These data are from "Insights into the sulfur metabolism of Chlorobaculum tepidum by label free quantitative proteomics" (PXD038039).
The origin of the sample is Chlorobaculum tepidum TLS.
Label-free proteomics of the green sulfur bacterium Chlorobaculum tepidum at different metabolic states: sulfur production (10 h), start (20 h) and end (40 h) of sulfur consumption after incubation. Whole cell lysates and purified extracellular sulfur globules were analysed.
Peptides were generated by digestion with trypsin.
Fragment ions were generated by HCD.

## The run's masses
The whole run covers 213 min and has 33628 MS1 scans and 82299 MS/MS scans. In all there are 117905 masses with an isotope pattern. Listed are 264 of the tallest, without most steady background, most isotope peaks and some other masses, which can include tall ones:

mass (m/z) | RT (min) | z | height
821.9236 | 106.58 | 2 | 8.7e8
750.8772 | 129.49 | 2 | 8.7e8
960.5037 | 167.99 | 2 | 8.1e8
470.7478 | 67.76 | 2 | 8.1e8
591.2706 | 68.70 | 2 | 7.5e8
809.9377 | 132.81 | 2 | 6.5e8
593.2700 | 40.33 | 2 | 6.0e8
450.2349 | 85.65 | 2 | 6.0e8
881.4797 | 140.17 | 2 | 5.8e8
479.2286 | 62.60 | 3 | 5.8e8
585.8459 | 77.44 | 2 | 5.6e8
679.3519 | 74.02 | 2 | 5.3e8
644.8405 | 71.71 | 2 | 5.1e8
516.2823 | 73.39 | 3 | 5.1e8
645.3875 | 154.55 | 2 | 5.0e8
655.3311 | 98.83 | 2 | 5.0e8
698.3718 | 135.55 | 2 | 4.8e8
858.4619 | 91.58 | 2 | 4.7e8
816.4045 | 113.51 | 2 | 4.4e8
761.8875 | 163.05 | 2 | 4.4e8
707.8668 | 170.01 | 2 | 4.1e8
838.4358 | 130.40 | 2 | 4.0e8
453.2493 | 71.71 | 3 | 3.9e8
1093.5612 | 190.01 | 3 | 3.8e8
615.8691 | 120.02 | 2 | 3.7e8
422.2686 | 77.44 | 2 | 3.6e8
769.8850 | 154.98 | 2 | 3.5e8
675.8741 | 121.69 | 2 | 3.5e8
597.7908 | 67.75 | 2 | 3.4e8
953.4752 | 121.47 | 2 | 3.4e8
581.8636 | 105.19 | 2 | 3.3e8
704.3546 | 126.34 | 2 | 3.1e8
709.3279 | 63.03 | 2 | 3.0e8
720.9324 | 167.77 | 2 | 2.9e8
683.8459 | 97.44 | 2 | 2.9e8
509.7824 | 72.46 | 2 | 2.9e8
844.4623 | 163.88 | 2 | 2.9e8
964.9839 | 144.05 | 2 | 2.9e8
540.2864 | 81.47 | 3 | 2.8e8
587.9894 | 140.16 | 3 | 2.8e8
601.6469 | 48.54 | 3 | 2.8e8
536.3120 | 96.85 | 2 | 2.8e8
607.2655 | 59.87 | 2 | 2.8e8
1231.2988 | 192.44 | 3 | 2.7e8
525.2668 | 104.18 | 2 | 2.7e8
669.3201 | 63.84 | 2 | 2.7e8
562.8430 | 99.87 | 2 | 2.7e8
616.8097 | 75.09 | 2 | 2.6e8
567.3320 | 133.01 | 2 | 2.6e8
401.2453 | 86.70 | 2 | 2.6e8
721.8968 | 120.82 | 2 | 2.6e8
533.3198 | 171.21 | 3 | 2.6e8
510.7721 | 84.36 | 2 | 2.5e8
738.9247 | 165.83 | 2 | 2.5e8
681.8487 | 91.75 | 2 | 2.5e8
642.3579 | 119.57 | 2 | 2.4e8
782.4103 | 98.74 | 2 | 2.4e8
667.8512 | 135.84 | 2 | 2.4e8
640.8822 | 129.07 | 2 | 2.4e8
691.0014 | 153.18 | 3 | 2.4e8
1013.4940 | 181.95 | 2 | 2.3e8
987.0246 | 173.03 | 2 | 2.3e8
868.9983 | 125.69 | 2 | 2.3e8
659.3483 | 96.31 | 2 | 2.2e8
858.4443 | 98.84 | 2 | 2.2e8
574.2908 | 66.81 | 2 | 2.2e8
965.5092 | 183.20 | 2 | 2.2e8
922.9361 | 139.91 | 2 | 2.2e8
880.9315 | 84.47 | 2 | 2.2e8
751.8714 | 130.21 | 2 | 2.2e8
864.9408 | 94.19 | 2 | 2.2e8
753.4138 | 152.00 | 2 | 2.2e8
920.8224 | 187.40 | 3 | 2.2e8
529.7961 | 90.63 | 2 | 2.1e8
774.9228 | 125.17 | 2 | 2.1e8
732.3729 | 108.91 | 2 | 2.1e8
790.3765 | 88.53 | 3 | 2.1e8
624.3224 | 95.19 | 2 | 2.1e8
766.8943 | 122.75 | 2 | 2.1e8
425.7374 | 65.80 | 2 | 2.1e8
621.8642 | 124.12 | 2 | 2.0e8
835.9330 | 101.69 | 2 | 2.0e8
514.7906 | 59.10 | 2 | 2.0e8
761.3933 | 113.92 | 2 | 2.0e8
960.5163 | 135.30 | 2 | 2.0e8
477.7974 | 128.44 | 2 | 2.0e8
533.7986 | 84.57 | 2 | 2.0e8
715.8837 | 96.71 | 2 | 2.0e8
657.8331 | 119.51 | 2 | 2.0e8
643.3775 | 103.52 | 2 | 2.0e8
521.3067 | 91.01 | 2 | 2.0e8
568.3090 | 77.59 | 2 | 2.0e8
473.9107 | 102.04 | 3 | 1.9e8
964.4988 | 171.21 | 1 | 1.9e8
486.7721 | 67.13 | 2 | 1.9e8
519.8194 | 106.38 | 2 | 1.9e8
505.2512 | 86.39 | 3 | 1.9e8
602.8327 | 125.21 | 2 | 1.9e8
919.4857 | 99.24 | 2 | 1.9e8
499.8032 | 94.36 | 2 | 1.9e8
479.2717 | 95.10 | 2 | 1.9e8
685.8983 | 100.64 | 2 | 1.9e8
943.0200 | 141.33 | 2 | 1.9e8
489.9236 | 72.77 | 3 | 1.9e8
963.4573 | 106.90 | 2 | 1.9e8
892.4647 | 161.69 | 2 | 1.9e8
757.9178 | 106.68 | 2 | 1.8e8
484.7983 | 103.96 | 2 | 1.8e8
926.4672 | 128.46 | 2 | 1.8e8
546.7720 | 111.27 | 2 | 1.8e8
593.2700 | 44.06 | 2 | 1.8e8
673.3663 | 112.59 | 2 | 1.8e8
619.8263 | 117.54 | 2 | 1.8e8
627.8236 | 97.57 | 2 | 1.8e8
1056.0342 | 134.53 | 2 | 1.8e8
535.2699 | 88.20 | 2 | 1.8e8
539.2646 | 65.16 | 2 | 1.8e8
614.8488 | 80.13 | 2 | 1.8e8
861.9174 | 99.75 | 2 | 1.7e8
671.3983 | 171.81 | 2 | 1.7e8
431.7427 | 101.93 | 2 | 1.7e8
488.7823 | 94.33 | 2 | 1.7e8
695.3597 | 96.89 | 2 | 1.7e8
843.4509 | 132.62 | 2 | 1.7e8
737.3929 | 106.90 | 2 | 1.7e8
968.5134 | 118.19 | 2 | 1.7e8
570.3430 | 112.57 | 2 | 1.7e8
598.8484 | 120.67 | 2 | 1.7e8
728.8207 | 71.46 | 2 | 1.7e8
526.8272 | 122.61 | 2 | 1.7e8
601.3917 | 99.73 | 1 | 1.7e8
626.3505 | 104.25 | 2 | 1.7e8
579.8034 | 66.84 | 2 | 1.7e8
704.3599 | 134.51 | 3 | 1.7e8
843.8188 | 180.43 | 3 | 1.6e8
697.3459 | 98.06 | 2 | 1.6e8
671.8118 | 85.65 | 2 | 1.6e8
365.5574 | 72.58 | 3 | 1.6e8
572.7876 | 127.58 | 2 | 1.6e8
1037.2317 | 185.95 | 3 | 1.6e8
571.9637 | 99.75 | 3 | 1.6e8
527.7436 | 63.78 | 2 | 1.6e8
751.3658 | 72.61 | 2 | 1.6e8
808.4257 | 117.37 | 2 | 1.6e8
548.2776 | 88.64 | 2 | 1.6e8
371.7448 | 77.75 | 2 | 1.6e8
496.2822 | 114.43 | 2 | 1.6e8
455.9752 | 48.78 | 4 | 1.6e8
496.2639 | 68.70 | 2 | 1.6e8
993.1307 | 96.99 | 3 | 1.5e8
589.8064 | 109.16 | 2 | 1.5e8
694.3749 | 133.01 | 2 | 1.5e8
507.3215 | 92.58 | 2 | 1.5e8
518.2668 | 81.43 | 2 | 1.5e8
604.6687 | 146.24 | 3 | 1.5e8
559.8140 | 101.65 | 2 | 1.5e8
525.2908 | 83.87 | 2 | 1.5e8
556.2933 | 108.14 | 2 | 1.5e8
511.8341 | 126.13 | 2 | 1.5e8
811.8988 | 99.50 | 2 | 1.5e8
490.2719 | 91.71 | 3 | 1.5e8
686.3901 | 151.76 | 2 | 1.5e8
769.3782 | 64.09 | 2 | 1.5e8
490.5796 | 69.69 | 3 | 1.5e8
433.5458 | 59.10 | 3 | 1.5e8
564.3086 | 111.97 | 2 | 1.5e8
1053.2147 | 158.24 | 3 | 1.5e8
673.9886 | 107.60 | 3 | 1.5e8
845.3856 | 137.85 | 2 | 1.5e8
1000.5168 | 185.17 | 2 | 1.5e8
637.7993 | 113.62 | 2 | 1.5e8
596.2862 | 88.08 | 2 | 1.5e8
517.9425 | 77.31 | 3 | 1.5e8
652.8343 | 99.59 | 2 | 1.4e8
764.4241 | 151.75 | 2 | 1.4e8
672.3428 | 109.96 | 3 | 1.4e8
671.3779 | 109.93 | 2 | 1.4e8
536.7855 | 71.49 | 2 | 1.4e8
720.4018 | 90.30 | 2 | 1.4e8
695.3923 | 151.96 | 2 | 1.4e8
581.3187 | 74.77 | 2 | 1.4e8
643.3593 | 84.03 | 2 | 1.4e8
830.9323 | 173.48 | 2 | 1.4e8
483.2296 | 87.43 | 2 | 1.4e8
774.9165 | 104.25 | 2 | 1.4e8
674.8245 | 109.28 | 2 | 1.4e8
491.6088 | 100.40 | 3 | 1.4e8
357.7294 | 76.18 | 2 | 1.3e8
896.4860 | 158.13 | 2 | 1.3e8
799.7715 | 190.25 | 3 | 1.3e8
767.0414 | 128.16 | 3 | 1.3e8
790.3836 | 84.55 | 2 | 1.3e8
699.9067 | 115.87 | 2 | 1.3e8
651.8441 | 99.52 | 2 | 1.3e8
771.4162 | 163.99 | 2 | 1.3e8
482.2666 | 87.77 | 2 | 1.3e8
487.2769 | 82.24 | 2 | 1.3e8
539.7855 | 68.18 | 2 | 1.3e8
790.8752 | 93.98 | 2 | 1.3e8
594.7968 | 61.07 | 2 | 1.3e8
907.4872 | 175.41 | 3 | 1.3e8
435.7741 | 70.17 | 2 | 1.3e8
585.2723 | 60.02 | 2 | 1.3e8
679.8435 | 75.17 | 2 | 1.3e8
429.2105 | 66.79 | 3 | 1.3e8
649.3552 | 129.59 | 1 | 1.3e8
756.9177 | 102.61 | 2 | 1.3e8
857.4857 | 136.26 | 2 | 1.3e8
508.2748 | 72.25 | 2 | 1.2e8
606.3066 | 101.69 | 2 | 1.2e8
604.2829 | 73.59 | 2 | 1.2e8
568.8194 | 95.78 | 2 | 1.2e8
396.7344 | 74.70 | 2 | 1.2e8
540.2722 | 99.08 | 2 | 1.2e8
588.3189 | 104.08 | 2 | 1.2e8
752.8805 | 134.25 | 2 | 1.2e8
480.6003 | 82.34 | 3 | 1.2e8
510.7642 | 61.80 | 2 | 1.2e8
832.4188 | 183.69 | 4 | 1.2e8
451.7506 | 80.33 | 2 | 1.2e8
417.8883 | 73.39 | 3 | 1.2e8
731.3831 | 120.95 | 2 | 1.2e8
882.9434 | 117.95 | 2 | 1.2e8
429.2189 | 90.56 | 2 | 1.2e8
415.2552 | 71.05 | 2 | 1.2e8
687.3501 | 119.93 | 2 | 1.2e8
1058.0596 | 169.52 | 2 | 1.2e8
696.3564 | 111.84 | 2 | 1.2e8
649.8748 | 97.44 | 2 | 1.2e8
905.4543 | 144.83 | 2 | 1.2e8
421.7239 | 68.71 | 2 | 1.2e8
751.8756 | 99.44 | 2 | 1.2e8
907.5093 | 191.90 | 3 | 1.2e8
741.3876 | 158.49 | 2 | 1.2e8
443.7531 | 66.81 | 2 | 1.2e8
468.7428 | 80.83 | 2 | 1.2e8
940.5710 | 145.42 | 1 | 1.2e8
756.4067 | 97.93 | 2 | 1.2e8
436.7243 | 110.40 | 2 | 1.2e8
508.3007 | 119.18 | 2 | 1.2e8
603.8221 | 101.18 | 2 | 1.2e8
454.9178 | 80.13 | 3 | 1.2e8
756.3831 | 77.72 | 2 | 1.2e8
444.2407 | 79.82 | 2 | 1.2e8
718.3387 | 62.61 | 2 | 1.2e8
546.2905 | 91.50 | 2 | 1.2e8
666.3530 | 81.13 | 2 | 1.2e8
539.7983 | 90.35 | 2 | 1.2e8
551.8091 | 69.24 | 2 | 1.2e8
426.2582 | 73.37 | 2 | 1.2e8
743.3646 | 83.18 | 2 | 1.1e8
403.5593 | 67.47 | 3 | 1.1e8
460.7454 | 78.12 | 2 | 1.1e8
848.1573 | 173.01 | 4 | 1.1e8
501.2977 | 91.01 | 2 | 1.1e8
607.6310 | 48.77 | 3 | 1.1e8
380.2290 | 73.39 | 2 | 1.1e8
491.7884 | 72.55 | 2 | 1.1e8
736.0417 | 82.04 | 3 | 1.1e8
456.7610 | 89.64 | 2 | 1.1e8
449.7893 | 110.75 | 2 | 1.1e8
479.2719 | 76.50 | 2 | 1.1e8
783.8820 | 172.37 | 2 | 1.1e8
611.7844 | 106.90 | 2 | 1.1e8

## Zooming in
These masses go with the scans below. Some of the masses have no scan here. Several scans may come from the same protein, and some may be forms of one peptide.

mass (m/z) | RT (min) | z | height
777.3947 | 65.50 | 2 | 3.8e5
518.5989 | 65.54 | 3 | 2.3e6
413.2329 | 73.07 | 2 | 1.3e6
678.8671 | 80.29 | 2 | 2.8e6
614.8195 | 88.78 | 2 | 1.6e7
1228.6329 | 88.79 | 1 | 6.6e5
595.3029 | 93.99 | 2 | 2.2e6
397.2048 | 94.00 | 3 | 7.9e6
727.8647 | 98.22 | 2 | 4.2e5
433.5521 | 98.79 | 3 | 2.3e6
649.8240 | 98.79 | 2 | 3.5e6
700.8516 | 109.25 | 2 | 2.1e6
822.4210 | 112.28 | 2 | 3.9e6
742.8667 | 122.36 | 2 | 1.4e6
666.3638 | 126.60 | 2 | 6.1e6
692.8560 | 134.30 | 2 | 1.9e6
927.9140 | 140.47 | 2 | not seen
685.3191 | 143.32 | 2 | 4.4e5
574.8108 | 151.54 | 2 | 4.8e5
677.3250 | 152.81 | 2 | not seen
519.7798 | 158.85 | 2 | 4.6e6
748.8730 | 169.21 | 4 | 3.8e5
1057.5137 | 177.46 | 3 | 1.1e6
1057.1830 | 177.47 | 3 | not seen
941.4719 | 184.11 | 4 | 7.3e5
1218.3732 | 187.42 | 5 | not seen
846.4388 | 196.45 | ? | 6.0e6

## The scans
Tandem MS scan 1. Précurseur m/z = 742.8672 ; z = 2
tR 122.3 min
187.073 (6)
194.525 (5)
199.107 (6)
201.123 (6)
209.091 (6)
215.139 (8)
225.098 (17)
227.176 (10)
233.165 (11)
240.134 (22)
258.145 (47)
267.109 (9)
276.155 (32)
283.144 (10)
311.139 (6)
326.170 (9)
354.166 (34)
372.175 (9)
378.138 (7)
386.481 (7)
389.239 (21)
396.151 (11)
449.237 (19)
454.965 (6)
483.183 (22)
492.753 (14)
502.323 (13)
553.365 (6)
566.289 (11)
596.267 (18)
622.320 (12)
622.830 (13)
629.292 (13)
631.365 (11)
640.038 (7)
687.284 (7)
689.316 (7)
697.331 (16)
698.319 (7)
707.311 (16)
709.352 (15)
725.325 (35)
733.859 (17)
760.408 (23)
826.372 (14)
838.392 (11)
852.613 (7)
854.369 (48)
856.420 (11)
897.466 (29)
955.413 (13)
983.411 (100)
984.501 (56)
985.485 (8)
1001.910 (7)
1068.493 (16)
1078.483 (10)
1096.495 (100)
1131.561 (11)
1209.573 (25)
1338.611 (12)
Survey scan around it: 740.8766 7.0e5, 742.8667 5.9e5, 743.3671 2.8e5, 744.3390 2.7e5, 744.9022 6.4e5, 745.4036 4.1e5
Peptide call: [-17.0265]-QELFSHEELLEK, very strong, 99%
Fragment annotation: y2 276.155, y3 389.239, y4 502.323, y5 631.365, y6 760.408, y7 897.466, y7 2+ 449.237, y8 984.501, y8 2+ 492.753, y9 1131.561, y9 2+ 566.289, y10 2+ 622.830, b3 354.166, b6 725.325, b7 854.369, b8 983.411, b9 1096.495, b10 1209.573, b11 1338.611, y2-H2O 258.145, b6-H2O 707.311, b9-H2O 1078.483, a3 326.170, a6 697.331, a7 826.372, a8 955.413, a9 1068.493, precursor-H2O 2+ 733.859, SH internal 225.098, LL internal 227.176, HE internal 267.109, EEL internal 372.175, HEE-H2O internal 378.138, HEE internal 396.151, SHEE internal 483.183

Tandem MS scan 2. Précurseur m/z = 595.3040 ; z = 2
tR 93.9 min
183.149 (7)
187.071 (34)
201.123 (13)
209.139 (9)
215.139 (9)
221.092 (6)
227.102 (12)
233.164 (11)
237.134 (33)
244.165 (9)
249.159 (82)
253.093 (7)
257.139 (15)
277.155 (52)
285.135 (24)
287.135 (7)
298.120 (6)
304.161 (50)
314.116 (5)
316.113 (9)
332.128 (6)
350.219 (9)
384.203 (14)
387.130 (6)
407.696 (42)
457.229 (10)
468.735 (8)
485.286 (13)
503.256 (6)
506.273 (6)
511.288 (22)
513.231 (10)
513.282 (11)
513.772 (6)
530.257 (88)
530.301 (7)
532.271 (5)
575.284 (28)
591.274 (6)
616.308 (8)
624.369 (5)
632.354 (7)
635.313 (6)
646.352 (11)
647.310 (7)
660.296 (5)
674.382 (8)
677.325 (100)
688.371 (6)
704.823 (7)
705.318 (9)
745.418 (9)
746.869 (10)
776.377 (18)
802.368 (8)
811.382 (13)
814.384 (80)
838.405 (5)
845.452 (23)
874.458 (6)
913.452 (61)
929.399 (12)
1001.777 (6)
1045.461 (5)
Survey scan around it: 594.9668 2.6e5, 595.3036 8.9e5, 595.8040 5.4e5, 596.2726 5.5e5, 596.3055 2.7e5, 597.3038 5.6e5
Peptide call: YIVHFPEER, very strong, 99%
Fragment annotation: y2 304.161, y4 530.257, y5 677.325, y6 814.384, y6 2+ 407.696, y7 913.452, y7 2+ 457.229, y8 2+ 513.772, b2 277.155, b4 513.282, y2-NH3 287.135, y4-NH3 513.231, y5-NH3 660.296, a2 249.159, a4 485.286, VH-CO internal 209.139, PE internal 227.102, VH internal 237.134, HF-CO internal 257.139, HF internal 285.135, IVH internal 350.219, VHF internal 384.203

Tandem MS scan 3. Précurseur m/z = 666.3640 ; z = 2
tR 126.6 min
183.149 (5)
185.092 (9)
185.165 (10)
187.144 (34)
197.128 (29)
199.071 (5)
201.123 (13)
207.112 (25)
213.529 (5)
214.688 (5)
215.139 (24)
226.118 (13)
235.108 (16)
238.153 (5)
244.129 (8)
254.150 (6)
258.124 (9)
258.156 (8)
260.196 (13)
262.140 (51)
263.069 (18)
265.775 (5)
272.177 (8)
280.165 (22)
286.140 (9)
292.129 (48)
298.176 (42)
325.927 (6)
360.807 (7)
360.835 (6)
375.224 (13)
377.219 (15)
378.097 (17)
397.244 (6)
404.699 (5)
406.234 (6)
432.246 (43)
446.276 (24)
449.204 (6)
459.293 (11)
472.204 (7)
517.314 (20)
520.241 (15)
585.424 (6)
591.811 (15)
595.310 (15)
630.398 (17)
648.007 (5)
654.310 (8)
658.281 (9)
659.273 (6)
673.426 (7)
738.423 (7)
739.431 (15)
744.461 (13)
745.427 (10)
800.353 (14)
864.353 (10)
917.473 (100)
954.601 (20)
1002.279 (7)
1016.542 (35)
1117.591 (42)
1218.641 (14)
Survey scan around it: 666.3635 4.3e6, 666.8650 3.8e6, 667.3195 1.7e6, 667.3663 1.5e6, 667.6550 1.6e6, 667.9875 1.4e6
Peptide call: ITTVGDDIAWIK, very strong, 99%
Fragment annotation: y2 260.196, y3 446.276, y4 517.314, y5 630.398, y6 745.427, y8 917.473, y9 1016.542, y10 1117.591, y11 1218.641, b2 215.139, b2-H2O 197.128, b3-H2O 298.176, b4-H2O 397.244, a2 187.144, TV internal 201.123, AW internal 258.124
Probable co-eluting peptide: M[+15.9949]DDPIATIAQLK/2 at m/z 666.35, with b2 263.069, b3 378.097, y4 459.293, b6 659.273, y6 673.426, y7 744.461, y9 954.601

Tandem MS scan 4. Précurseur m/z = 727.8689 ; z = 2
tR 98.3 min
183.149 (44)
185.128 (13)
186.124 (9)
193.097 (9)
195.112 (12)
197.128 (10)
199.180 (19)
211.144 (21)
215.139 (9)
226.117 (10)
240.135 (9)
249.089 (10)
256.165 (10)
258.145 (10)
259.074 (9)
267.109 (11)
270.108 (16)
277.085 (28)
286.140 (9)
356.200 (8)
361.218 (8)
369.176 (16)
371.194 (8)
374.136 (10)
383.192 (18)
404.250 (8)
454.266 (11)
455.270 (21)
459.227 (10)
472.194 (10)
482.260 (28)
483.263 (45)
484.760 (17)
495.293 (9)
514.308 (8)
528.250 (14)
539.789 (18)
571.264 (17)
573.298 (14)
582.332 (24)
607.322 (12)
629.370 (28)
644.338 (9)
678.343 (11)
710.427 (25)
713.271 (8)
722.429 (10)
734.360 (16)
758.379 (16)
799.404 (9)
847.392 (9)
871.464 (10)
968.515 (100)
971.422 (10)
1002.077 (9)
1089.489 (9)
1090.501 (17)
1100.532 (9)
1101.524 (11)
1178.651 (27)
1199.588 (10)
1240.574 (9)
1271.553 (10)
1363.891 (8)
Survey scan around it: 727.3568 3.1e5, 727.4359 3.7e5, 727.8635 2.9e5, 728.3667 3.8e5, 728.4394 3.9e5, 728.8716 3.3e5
Peptide call: M[+15.9949]EPIPINAPDSVR, very strong, 99%
Fragment annotation: y3 361.218, y5 573.298, y6 644.338, y7 758.379, y8 871.464, y9 968.515, y9 2+ 484.760, y11 1178.651, b2 277.085, b3 374.136, b2-H2O 259.074, a2 249.089

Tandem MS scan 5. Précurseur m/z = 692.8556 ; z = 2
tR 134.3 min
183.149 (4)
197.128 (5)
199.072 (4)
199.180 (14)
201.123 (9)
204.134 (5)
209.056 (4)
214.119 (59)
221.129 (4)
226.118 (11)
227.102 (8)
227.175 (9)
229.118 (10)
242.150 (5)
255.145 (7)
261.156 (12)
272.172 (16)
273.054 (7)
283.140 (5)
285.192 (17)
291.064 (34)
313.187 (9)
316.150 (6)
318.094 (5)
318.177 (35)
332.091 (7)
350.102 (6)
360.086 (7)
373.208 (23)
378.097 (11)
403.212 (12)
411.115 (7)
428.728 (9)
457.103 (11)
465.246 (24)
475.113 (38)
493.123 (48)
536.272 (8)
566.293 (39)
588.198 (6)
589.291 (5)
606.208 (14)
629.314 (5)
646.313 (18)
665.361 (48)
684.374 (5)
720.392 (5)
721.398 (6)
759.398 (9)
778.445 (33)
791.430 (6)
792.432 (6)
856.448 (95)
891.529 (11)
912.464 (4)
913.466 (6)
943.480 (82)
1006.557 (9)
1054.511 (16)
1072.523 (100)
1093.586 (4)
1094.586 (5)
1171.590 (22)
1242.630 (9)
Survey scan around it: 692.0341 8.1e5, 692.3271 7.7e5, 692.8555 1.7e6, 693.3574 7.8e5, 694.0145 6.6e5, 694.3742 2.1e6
Peptide call: AAAVESPLGWMPR, very strong, 99%
Fragment annotation: y2 272.172, y3 403.212, y4 589.291, y5 646.313, y6 759.398, y7 856.448, y7 2+ 428.728, y8 943.480, y9 1072.523, y10 1171.590, y11 1242.630, b3 214.119, b4 313.187, y2-NH3 255.145, y9-H2O 1054.511, a4 285.192, VE-CO internal 201.123, VE internal 229.118, AAV internal 242.150, VES internal 316.150

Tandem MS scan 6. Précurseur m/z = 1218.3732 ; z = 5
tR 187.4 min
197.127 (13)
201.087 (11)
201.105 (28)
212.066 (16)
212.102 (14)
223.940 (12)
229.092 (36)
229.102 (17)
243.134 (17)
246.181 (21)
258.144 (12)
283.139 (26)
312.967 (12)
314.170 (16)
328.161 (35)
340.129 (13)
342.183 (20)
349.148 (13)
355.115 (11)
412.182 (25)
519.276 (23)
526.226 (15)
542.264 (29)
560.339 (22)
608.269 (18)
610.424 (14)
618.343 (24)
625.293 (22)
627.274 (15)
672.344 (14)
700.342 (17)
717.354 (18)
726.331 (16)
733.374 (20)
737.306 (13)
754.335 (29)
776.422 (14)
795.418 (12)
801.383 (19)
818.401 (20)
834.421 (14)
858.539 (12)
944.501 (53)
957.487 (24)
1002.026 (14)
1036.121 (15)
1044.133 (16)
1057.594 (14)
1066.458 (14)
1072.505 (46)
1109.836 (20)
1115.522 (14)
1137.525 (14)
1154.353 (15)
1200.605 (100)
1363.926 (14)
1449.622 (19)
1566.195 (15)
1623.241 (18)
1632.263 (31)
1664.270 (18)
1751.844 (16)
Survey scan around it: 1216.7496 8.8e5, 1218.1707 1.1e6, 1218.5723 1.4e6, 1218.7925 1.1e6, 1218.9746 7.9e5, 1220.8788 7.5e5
Peptide call: none found

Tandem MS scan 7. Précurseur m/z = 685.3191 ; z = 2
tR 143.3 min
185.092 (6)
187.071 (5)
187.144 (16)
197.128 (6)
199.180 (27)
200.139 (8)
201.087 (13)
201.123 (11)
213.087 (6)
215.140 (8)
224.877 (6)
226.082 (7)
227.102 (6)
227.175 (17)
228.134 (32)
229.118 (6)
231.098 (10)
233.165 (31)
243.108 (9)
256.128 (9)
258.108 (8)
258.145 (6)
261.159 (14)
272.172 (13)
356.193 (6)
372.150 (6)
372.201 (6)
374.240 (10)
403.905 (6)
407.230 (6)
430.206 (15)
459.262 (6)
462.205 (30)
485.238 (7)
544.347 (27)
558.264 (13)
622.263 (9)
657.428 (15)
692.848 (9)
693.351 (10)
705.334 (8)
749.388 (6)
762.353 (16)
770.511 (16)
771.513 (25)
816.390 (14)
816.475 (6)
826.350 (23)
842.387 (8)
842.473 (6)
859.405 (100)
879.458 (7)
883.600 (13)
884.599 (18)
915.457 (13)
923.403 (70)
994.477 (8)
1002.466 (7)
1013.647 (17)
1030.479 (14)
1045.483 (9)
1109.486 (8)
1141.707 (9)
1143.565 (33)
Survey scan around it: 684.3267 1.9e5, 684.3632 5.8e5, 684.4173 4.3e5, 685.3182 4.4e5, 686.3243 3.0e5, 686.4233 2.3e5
Peptide call: FLWPGFGENM[+15.9949]R, strong, 90%
Fragment annotation: y5 622.263, y7 826.350, y8 923.403, y8 2+ 462.205, y9 1109.486, b2 261.159, y3-CH4SO 372.201, y5-CH4SO 558.264, y6-CH4SO 705.334, y7-CH4SO 762.353, y8-CH4SO 859.405, y8-CH4SO 2+ 430.206, y9-CH4SO 1045.483, b9-H2O 1030.479, a2 233.165

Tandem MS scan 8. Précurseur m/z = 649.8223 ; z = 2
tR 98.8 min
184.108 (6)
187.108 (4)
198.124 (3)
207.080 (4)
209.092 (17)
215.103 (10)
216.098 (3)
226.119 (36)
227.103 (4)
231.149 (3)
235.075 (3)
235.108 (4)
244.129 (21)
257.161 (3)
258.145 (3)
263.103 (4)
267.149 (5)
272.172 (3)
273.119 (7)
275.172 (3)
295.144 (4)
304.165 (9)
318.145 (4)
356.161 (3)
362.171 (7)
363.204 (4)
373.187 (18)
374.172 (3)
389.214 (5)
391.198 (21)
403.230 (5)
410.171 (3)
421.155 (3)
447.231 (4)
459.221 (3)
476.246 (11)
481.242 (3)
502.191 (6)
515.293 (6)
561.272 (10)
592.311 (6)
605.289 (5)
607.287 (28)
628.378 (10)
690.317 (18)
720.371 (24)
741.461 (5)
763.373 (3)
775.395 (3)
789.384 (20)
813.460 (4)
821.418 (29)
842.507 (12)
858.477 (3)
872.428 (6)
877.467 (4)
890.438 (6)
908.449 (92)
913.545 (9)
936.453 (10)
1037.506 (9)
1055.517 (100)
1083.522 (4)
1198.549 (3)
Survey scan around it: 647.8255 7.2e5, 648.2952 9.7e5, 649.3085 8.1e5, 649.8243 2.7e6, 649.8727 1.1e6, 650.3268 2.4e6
Peptide call: DKFSTLMSVDR, very strong, 99%
Fragment annotation: y3 389.214, y4 476.246, y5 607.287, y6 720.371, y7 821.418, y8 908.449, y9 1055.517, y10 2+ 592.311, b2 244.129, b3 391.198, y2-NH3 273.119, y4-NH3 459.221, y5-H2O 2+ 295.144, y8-H2O 890.438, y9-H2O 1037.506, b2-H2O 226.119, b2-NH3 227.103, b3-H2O 373.187, b3-NH3 374.172, b5-H2O 561.272, a3 363.204, SV internal 187.108, FS internal 235.108, MSV internal 318.145
Probable co-eluting peptide: VDFFVENGTNR/2 at m/z 649.31, with b2 215.103, b3 362.171, y4 447.231, y6 690.317, y7 789.384, y8 936.453, y9 1083.522, y10 1198.549

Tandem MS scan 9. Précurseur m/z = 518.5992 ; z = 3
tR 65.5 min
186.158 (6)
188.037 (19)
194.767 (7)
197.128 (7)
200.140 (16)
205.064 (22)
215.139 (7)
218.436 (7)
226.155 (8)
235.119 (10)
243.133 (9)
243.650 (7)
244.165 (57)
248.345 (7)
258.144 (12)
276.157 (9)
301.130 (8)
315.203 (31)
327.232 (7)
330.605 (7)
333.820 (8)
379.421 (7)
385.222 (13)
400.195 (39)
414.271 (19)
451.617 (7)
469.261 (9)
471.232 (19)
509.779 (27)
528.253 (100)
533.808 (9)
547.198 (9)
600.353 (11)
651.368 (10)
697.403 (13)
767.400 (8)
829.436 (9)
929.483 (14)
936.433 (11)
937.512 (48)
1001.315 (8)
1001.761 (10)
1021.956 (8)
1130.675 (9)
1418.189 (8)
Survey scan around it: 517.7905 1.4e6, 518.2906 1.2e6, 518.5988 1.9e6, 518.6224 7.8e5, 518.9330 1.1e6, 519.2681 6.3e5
Peptide call: RQDAGPTNNWVAPK, very strong, 99%
Fragment annotation: y2 244.165, y3 315.203, y4 414.271, y5 600.353, y8 929.483, b3 400.195, b4 471.232, b5 528.253, y2-H2O 226.155, b9-H2O 936.433, NW internal 301.130

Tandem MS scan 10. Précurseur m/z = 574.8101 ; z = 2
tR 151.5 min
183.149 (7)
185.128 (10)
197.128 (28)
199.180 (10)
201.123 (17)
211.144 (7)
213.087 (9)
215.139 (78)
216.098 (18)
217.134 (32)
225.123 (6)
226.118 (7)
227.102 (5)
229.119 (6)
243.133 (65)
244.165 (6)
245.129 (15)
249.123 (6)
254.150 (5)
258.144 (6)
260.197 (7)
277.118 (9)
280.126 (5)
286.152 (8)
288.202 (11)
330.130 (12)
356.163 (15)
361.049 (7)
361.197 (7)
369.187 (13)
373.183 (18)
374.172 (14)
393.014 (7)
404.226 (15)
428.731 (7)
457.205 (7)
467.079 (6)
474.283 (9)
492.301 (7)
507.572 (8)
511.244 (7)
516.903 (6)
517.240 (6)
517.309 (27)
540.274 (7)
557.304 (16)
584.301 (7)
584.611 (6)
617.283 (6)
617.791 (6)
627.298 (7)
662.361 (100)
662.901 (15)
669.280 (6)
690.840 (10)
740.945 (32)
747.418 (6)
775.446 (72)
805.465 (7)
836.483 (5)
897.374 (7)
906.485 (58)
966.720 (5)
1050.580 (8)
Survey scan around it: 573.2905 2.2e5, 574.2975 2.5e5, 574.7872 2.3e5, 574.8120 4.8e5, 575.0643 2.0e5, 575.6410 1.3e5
Peptide call: ELMLSTLWR, very strong, 99%
Fragment annotation: y2 361.197, y3 474.283, y5 662.361, y6 775.446, y7 906.485, b2 243.133, b3 374.172, b2-H2O 225.123, b3-H2O 356.163, a2 215.139, LS internal 201.123

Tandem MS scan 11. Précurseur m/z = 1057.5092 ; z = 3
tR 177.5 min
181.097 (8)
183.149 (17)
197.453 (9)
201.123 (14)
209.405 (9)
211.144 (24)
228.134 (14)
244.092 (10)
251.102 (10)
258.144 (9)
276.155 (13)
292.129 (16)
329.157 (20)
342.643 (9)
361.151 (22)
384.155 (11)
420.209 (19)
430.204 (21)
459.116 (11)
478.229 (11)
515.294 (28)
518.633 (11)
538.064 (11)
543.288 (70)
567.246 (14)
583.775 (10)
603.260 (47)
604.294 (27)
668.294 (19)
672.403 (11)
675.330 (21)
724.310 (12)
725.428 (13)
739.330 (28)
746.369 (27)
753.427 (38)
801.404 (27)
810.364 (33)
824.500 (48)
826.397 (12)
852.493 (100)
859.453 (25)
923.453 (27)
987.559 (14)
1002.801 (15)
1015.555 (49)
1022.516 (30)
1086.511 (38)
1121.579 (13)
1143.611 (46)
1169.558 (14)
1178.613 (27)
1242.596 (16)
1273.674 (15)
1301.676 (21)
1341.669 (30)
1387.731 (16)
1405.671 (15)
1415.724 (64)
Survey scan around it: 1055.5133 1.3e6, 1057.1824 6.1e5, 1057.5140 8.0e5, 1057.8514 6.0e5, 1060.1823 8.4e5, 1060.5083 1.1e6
Peptide call: RGDTIPLVYQSANWYYGVYLAATM[+15.9949]GSEK with an M+1 precursor, strong, 85%
Fragment annotation: y2 276.155, y4 420.209, y5 567.246, y6 668.294, y7 739.330, y8 810.364, y9 923.453, y10 1086.511, y12 1242.596, y13 1405.671, b3 329.157, b4 430.204, b5 543.288, b7 753.427, b8 852.493, b9 1015.555, b10 1143.611, b12 1301.676, b13 1415.724, b14 2+ 801.404, y2-H2O 258.144, y6-CH4SO 604.294, y7-CH4SO 675.330, y8-CH4SO 746.369, y9-CH4SO 859.453, y10-CH4SO 1022.516, y11-CH4SO 1121.579, y13-CH4SO 1341.669, a5 515.294, a7 725.428, a8 824.500, a9 987.559, a13 1387.731, IP-CO internal 183.149, IP internal 211.144, YQ internal 292.129, YYG internal 384.155, VYQS internal 478.229

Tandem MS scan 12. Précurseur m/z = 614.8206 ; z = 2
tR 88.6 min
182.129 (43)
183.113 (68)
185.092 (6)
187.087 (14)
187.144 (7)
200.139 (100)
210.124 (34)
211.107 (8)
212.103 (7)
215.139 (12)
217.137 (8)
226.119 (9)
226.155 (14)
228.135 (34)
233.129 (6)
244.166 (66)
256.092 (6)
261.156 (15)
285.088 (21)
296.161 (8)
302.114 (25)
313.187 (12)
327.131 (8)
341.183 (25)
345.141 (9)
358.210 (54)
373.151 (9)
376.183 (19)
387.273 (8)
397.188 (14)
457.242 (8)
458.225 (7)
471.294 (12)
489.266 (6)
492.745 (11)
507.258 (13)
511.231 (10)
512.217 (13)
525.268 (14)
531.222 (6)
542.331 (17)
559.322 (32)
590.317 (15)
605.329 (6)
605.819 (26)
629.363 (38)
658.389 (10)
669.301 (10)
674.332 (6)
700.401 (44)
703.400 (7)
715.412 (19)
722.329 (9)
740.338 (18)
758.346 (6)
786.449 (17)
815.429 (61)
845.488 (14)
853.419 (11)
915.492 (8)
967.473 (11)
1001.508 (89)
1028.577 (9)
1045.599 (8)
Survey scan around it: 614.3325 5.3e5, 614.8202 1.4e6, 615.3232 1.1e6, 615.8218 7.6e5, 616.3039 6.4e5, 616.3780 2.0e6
Peptide call: QVWDASAINPK, very strong, 99%
Fragment annotation: y2 244.166, y3 358.210, y4 471.294, y5 542.331, y6 629.363, y7 700.401, y8 815.429, y9 1001.508, b2 228.135, b7 758.346, y2-H2O 226.155, y3-NH3 341.183, y9-NH3 2+ 492.745, b2-H2O 210.124, b2-NH3 211.107, b3-NH3 397.188, b4-H2O 511.231, b4-NH3 512.217, b6-H2O 669.301, b7-H2O 740.338, b8-H2O 853.419, b9-H2O 967.473, a2 200.139, precursor-H2O 2+ 605.819, NP internal 212.103, WD internal 302.114, DASA internal 345.141, WDA internal 373.151
Probable co-eluting peptide: LMAHDENNEAGVGDLVR/3 at m/z 613.96, with y3 387.273, y5 559.322, y6 658.389, y7 715.412, y8 786.449, y9 915.492

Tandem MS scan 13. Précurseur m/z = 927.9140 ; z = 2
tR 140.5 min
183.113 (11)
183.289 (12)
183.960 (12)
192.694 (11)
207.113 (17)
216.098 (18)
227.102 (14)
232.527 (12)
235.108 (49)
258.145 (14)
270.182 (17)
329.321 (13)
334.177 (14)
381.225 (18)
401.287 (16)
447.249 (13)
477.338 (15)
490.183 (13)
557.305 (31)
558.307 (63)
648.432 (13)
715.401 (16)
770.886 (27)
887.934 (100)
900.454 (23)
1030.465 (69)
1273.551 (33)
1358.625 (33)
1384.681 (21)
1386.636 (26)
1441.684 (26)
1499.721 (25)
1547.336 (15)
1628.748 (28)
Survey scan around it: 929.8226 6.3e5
Peptide call: TNFAMM[+15.9949]IPPGEMEGWK, very weak, 30%; TNFAM[+15.9949]MIPPGEMEGWK, very weak, 20%
Fragment annotation (best match): y9 1030.465, b2 216.098, y11-NH3 1273.551

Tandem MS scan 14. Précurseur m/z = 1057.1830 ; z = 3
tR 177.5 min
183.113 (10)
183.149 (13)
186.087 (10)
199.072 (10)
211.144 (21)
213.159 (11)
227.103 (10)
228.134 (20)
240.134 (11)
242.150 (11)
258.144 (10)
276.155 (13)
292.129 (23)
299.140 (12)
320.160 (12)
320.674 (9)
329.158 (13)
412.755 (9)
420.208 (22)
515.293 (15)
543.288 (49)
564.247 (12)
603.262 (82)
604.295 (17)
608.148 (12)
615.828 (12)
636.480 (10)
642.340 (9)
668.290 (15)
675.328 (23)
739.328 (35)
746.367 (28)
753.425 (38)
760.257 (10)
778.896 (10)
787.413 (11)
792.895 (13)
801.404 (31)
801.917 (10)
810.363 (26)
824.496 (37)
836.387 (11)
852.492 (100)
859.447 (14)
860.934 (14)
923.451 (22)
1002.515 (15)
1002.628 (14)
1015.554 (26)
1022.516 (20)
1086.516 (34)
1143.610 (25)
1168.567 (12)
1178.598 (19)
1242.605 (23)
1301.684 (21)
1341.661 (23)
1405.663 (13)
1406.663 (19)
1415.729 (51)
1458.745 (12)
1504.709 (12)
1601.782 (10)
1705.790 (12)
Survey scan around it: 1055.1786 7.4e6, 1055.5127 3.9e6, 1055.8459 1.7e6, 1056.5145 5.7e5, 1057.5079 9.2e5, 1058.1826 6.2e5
Peptide call: RGDTIPLVYQSANWYYGVYLAATM[+15.9949]GSEK, very strong, 99%
Fragment annotation: y2 276.155, y4 420.208, y6 668.290, y7 739.328, y8 810.363, y9 923.451, y10 1086.516, y12 1242.605, y13 1405.663, b3 329.158, b5 543.288, b6 2+ 320.674, b7 753.425, b8 852.492, b9 1015.554, b10 1143.610, b11 2+ 615.828, b12 1301.684, b13 1415.729, b14 2+ 801.404, y2-H2O 258.144, y6-CH4SO 604.295, y7-CH4SO 675.328, y8-CH4SO 746.367, y9-CH4SO 859.447, y10-CH4SO 1022.516, y11-NH3 1168.567, y12-CH4SO 1178.598, y13-CH4SO 1341.661, b12-H2O 2+ 642.340, b14-NH3 2+ 792.895, a5 515.293, a8 824.496, IP-CO internal 183.149, AN internal 186.087, IP internal 211.144, LV internal 213.159, YQ internal 292.129, YGV internal 320.160, y13 isotope 1406.663

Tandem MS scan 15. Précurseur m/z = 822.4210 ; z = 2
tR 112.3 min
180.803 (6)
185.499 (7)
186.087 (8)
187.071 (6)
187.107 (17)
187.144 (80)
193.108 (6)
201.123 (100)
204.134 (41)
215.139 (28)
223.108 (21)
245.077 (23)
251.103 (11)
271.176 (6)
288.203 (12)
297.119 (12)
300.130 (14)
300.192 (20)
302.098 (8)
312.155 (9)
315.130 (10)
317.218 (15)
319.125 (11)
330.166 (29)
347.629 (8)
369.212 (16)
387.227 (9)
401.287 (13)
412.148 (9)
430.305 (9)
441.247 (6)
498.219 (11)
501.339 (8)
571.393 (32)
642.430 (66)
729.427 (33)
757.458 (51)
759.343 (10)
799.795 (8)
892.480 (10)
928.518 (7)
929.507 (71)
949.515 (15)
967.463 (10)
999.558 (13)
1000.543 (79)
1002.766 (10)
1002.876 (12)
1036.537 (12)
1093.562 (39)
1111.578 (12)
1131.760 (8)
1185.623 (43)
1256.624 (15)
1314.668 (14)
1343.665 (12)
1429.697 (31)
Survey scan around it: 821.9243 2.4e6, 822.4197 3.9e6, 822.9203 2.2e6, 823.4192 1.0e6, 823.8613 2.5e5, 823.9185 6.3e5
Peptide call: SIVSYGSGYGGNALLGK with an M+1 precursor, strong, 90%
Fragment annotation: y2 204.134, y3 317.218, y4 430.305, y5 501.339, y8 729.427, y9 892.480, y10 949.515, y11 1036.537, y12 1093.562, y13 1256.624, y14 1343.665, b2 201.123, b3 300.192, b4 387.227, y2-NH3 187.107, b4-H2O 369.212, GGNA internal 300.130

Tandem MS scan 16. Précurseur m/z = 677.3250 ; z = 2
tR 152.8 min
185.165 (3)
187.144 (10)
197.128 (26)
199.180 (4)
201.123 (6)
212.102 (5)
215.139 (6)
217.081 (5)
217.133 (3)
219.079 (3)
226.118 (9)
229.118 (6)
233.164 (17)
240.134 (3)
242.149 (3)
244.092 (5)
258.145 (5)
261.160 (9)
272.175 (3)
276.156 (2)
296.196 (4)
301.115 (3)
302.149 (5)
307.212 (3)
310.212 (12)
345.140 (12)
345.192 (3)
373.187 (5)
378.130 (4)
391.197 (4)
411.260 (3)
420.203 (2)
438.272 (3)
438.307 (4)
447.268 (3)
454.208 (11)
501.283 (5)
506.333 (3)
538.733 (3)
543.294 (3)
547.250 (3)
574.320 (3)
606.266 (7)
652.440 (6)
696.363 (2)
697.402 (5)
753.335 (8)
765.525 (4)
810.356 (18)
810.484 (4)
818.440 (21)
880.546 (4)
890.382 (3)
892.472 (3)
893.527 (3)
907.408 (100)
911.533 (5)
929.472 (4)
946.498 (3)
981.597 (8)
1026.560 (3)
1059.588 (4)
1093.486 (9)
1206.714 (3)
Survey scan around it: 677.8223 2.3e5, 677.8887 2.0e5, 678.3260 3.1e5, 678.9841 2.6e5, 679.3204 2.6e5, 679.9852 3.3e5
Against scan 7, this peptide measures about 15.99 Da lighter. Recurring here: scan 7's b2. Moved by the same mass, divided by the ion's charge: that scan's y5 to 606.266, y7 to 810.356, y8 to 907.408, y8 2+ to 454.208, y9 to 1093.486.
Peptide call: FLWPGFGENMR, very strong, 99%
Fragment annotation: y3 420.203, y5 606.266, y6 753.335, y7 810.356, y8 907.408, y8 2+ 454.208, y9 1093.486, y9 2+ 547.250, b2 261.160, y8-NH3 890.382, y9-NH3 2+ 538.733, a2 233.164, EN internal 244.092, GEN internal 301.115, PGF internal 302.149

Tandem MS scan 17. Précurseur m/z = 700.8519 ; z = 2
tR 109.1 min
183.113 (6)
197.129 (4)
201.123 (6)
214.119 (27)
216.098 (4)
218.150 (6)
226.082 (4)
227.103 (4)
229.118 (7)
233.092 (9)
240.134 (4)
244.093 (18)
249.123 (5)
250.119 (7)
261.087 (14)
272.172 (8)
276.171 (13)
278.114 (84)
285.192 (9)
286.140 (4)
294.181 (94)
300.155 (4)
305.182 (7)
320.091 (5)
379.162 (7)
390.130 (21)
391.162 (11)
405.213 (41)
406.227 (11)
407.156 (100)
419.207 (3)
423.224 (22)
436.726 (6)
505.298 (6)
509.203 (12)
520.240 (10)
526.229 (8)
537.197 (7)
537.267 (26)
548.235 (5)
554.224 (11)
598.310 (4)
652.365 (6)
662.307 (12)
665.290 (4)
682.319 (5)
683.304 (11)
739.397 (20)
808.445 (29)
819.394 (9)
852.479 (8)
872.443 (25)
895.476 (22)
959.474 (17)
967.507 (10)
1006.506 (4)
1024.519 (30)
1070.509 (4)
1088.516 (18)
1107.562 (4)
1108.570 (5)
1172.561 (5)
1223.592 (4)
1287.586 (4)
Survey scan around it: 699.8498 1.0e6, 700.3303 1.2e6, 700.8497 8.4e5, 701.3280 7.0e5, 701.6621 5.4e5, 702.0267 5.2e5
Relative to scan 5, this peptide measures about 15.99 Da heavier. The peaks in common include scan 5's b3 and y2. Shifted by that mass, divided by the ion's charge: that scan's y3 to 419.207, y5 to 662.307, y7 to 872.443, y7 2+ to 436.726, y8 to 959.474.
Peptide call: AAAVESPLGWM[+15.9949]PR, very strong, 99%
Fragment annotation: y2 272.172, y3 419.207, y5 662.307, y7 872.443, y7 2+ 436.726, y8 959.474, y9 1088.516, b3 214.119, b8 739.397, y5-CH4SO 598.310, y7-CH4SO 808.445, y8-CH4SO 895.476, y9-CH4SO 1024.519, y9-H2O 1070.509
Probable co-eluting peptide: INGM[+15.9949]DISFVTSAK/2 at m/z 699.85, with y2 218.150, y3 305.182, y4 406.227, y5 505.298, y6 652.365, y8 852.479, y9 967.507

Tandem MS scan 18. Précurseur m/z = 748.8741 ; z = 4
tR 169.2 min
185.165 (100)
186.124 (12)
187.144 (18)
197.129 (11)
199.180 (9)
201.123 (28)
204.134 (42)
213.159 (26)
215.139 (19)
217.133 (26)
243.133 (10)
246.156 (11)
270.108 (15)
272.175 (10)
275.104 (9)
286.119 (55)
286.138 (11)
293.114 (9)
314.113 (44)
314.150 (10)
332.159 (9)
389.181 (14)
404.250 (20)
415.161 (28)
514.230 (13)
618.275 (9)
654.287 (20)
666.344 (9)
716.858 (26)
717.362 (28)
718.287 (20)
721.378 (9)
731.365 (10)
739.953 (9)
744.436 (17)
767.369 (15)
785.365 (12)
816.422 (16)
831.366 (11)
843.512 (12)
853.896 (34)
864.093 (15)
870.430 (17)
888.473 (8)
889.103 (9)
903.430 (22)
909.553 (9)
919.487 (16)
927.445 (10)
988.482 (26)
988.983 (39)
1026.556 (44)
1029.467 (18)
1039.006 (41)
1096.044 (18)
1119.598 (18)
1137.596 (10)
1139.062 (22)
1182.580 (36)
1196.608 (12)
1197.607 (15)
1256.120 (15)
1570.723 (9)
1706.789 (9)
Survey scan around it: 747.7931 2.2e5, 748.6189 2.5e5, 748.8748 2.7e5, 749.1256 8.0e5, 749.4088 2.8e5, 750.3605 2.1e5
Peptide call: unassigned

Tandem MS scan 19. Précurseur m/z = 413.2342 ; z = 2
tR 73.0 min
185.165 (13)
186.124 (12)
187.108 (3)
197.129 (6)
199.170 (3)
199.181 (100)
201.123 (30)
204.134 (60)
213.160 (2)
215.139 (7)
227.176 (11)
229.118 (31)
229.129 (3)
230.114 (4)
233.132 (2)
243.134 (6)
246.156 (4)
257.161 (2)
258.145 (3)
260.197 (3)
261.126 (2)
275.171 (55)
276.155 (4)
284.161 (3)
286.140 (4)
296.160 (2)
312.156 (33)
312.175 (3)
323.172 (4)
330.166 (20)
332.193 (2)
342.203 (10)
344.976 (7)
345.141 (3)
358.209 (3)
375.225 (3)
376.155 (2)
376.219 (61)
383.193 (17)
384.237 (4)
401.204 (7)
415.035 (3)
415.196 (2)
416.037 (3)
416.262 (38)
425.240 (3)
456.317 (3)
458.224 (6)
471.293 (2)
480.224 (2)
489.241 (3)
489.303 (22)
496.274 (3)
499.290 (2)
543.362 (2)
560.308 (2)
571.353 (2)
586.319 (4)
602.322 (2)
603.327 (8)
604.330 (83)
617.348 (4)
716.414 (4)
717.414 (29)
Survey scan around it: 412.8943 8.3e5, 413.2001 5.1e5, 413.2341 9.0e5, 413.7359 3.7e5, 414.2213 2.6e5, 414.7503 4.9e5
Peptide call: unassigned

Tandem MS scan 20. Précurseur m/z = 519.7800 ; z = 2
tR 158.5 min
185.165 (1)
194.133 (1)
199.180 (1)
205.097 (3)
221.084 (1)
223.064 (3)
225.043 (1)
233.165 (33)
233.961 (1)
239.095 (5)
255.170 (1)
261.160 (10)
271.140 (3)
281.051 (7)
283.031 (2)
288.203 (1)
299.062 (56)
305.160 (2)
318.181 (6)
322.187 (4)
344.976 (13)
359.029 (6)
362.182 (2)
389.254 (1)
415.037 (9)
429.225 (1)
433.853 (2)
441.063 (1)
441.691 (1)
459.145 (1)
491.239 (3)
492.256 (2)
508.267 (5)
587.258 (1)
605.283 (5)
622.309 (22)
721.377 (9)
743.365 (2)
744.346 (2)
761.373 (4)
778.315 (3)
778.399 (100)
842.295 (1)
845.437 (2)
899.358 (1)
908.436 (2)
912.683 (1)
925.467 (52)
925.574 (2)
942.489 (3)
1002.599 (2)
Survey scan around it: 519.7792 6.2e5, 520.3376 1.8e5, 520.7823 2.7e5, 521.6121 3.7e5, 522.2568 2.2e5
Peptide call: IFGVNWFR, very strong, 99%
Fragment annotation: y2 322.187, y3 508.267, y4 622.309, y5 721.377, y6 778.399, y7 925.467, b2 261.160, b3 318.181, y2-NH3 305.160, y3-NH3 491.239, y4-NH3 605.283, y6-NH3 761.373, y7-NH3 908.436, a2 233.165, FG internal 205.097, GVN internal 271.140

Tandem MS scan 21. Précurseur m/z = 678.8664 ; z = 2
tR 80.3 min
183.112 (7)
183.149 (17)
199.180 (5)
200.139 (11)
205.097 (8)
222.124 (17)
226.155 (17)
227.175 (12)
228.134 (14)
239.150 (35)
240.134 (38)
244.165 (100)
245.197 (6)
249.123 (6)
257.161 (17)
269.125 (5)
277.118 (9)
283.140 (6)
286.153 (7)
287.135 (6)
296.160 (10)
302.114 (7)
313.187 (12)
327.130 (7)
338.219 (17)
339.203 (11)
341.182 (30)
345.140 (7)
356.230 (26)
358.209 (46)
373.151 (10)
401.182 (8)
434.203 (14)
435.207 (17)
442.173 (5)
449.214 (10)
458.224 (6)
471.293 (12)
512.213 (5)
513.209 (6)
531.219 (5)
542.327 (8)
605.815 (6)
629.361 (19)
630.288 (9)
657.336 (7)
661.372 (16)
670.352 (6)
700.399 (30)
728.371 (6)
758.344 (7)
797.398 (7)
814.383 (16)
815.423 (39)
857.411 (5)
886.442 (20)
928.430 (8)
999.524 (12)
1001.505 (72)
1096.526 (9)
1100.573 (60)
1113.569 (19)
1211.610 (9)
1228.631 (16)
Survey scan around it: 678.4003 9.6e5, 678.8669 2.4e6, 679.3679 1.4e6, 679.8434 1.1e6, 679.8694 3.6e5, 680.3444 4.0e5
Against scan 12, this peptide measures about 128.09 Da heavier. Recurring here: that scan's y2, y3, y4, y5, y6, y7, y8 and y9. Shifted by that mass: that scan's b2 to 356.230 (b3 here), b7 to 886.442 (b8 here).
Peptide call: KQVWDASAINPK, very strong, 99%
Fragment annotation: y2 244.165, y3 358.209, y4 471.293, y5 542.327, y6 629.361, y7 700.399, y8 815.423, y9 1001.505, y10 1100.573, y11 1228.631, b2 257.161, b3 356.230, b5 657.336, b6 728.371, b8 886.442, b9 999.524, b10 1113.569, b11 2+ 605.815, y2-H2O 226.155, y3-NH3 341.182, y11-NH3 1211.610, b2-H2O 239.150, b2-NH3 240.134, b3-H2O 338.219, b3-NH3 339.203, b7-H2O 797.398, b8-NH3 2+ 435.207, precursor-NH3 2+ 670.352, QV-CO internal 200.139, QV internal 228.134, VW internal 286.153, WD internal 302.114, DASA internal 345.140, WDA internal 373.151, VWD internal 401.182

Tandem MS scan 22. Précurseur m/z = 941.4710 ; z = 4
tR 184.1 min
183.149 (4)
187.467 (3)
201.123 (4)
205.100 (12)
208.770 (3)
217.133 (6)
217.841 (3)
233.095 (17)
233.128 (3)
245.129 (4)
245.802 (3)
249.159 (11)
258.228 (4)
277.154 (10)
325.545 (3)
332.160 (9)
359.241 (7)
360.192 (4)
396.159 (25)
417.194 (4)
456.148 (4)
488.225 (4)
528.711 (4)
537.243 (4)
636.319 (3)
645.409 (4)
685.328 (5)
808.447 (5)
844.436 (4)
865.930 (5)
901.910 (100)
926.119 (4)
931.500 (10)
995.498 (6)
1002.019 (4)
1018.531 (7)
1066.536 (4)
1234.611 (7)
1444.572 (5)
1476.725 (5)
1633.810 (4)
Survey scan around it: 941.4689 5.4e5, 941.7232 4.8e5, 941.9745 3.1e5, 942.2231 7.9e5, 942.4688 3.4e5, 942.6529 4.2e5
Peptide call: TMYIIPFSMGPLGSHIAHIGVEITDSPYVVTNM[+15.9949]R, weak, 60%
Fragment annotation: y4 537.243, y5 636.319, y8 995.498, b2 233.095, b3 396.159, y8-CH4SO 931.500, y9-CH4SO 1018.531, y11-CH4SO 1234.611, y13-CH4SO 1476.725, a2 205.100

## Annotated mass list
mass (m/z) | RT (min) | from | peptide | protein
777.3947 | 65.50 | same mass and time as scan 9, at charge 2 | RQDAGPTNNWVAPK | pckG
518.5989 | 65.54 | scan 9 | RQDAGPTNNWVAPK | pckG
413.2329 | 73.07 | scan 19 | unassigned | -
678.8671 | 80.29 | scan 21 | KQVWDASAINPK | soxX
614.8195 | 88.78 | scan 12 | QVWDASAINPK | soxX
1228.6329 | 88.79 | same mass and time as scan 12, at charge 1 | QVWDASAINPK | soxX
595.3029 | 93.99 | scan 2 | YIVHFPEER | pckG
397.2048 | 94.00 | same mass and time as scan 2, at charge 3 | YIVHFPEER | pckG
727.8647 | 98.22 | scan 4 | M[+15.9949]EPIPINAPDSVR | pckG
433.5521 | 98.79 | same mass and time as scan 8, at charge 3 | DKFSTLMSVDR | pckG
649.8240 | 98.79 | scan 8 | DKFSTLMSVDR | pckG
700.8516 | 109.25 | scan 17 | AAAVESPLGWM[+15.9949]PR | pckG
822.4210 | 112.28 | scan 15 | SIVSYGSGYGGNALLGK with an M+1 precursor | pckG
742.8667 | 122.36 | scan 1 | [-17.0265]-QELFSHEELLEK | pckG
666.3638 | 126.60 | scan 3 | ITTVGDDIAWIK | pckG
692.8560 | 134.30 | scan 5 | AAAVESPLGWMPR | pckG
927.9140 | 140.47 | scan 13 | TNFAMM[+15.9949]IPPGEMEGWK (only a guess) | pckG, if the peptide is right
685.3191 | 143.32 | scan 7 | FLWPGFGENM[+15.9949]R | pckG
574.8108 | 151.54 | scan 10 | ELMLSTLWR | pckG
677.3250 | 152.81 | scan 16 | FLWPGFGENMR | pckG
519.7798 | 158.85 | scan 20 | IFGVNWFR | pckG
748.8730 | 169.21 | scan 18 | unassigned | -
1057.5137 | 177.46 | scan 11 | RGDTIPLVYQSANWYYGVYLAATM[+15.9949]GSEK with an M+1 precursor | pckG
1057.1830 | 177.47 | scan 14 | RGDTIPLVYQSANWYYGVYLAATM[+15.9949]GSEK | pckG
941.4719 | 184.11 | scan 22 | TMYIIPFSMGPLGSHIAHIGVEITDSPYVVTNM[+15.9949]R (uncertain) | pckG, if the peptide is right
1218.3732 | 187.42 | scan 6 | unassigned | -
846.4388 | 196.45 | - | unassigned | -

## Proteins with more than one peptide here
- Scans 1, 2, 3, 4, 5, 7, 8, 9, 10, 11, 14, 15, 16, 17 and 20: 12 peptides of Phosphoenolpyruvate carboxykinase [GTP] (pckG, Q8KAD1). These scans cover residues 1-13, 91-104, 201-226, 290-301, 420-447, 493-500, 507-517, 530-542, 557-567, 572-583 and 597-605 of its 621 residues. Scans 13 and 22 may belong here too.
- Scans 12 and 21: 2 peptides of Sulfur oxidation protein SoxX (soxX, Q8KDN0). These scans cover residues 106-117 of its 144 residues.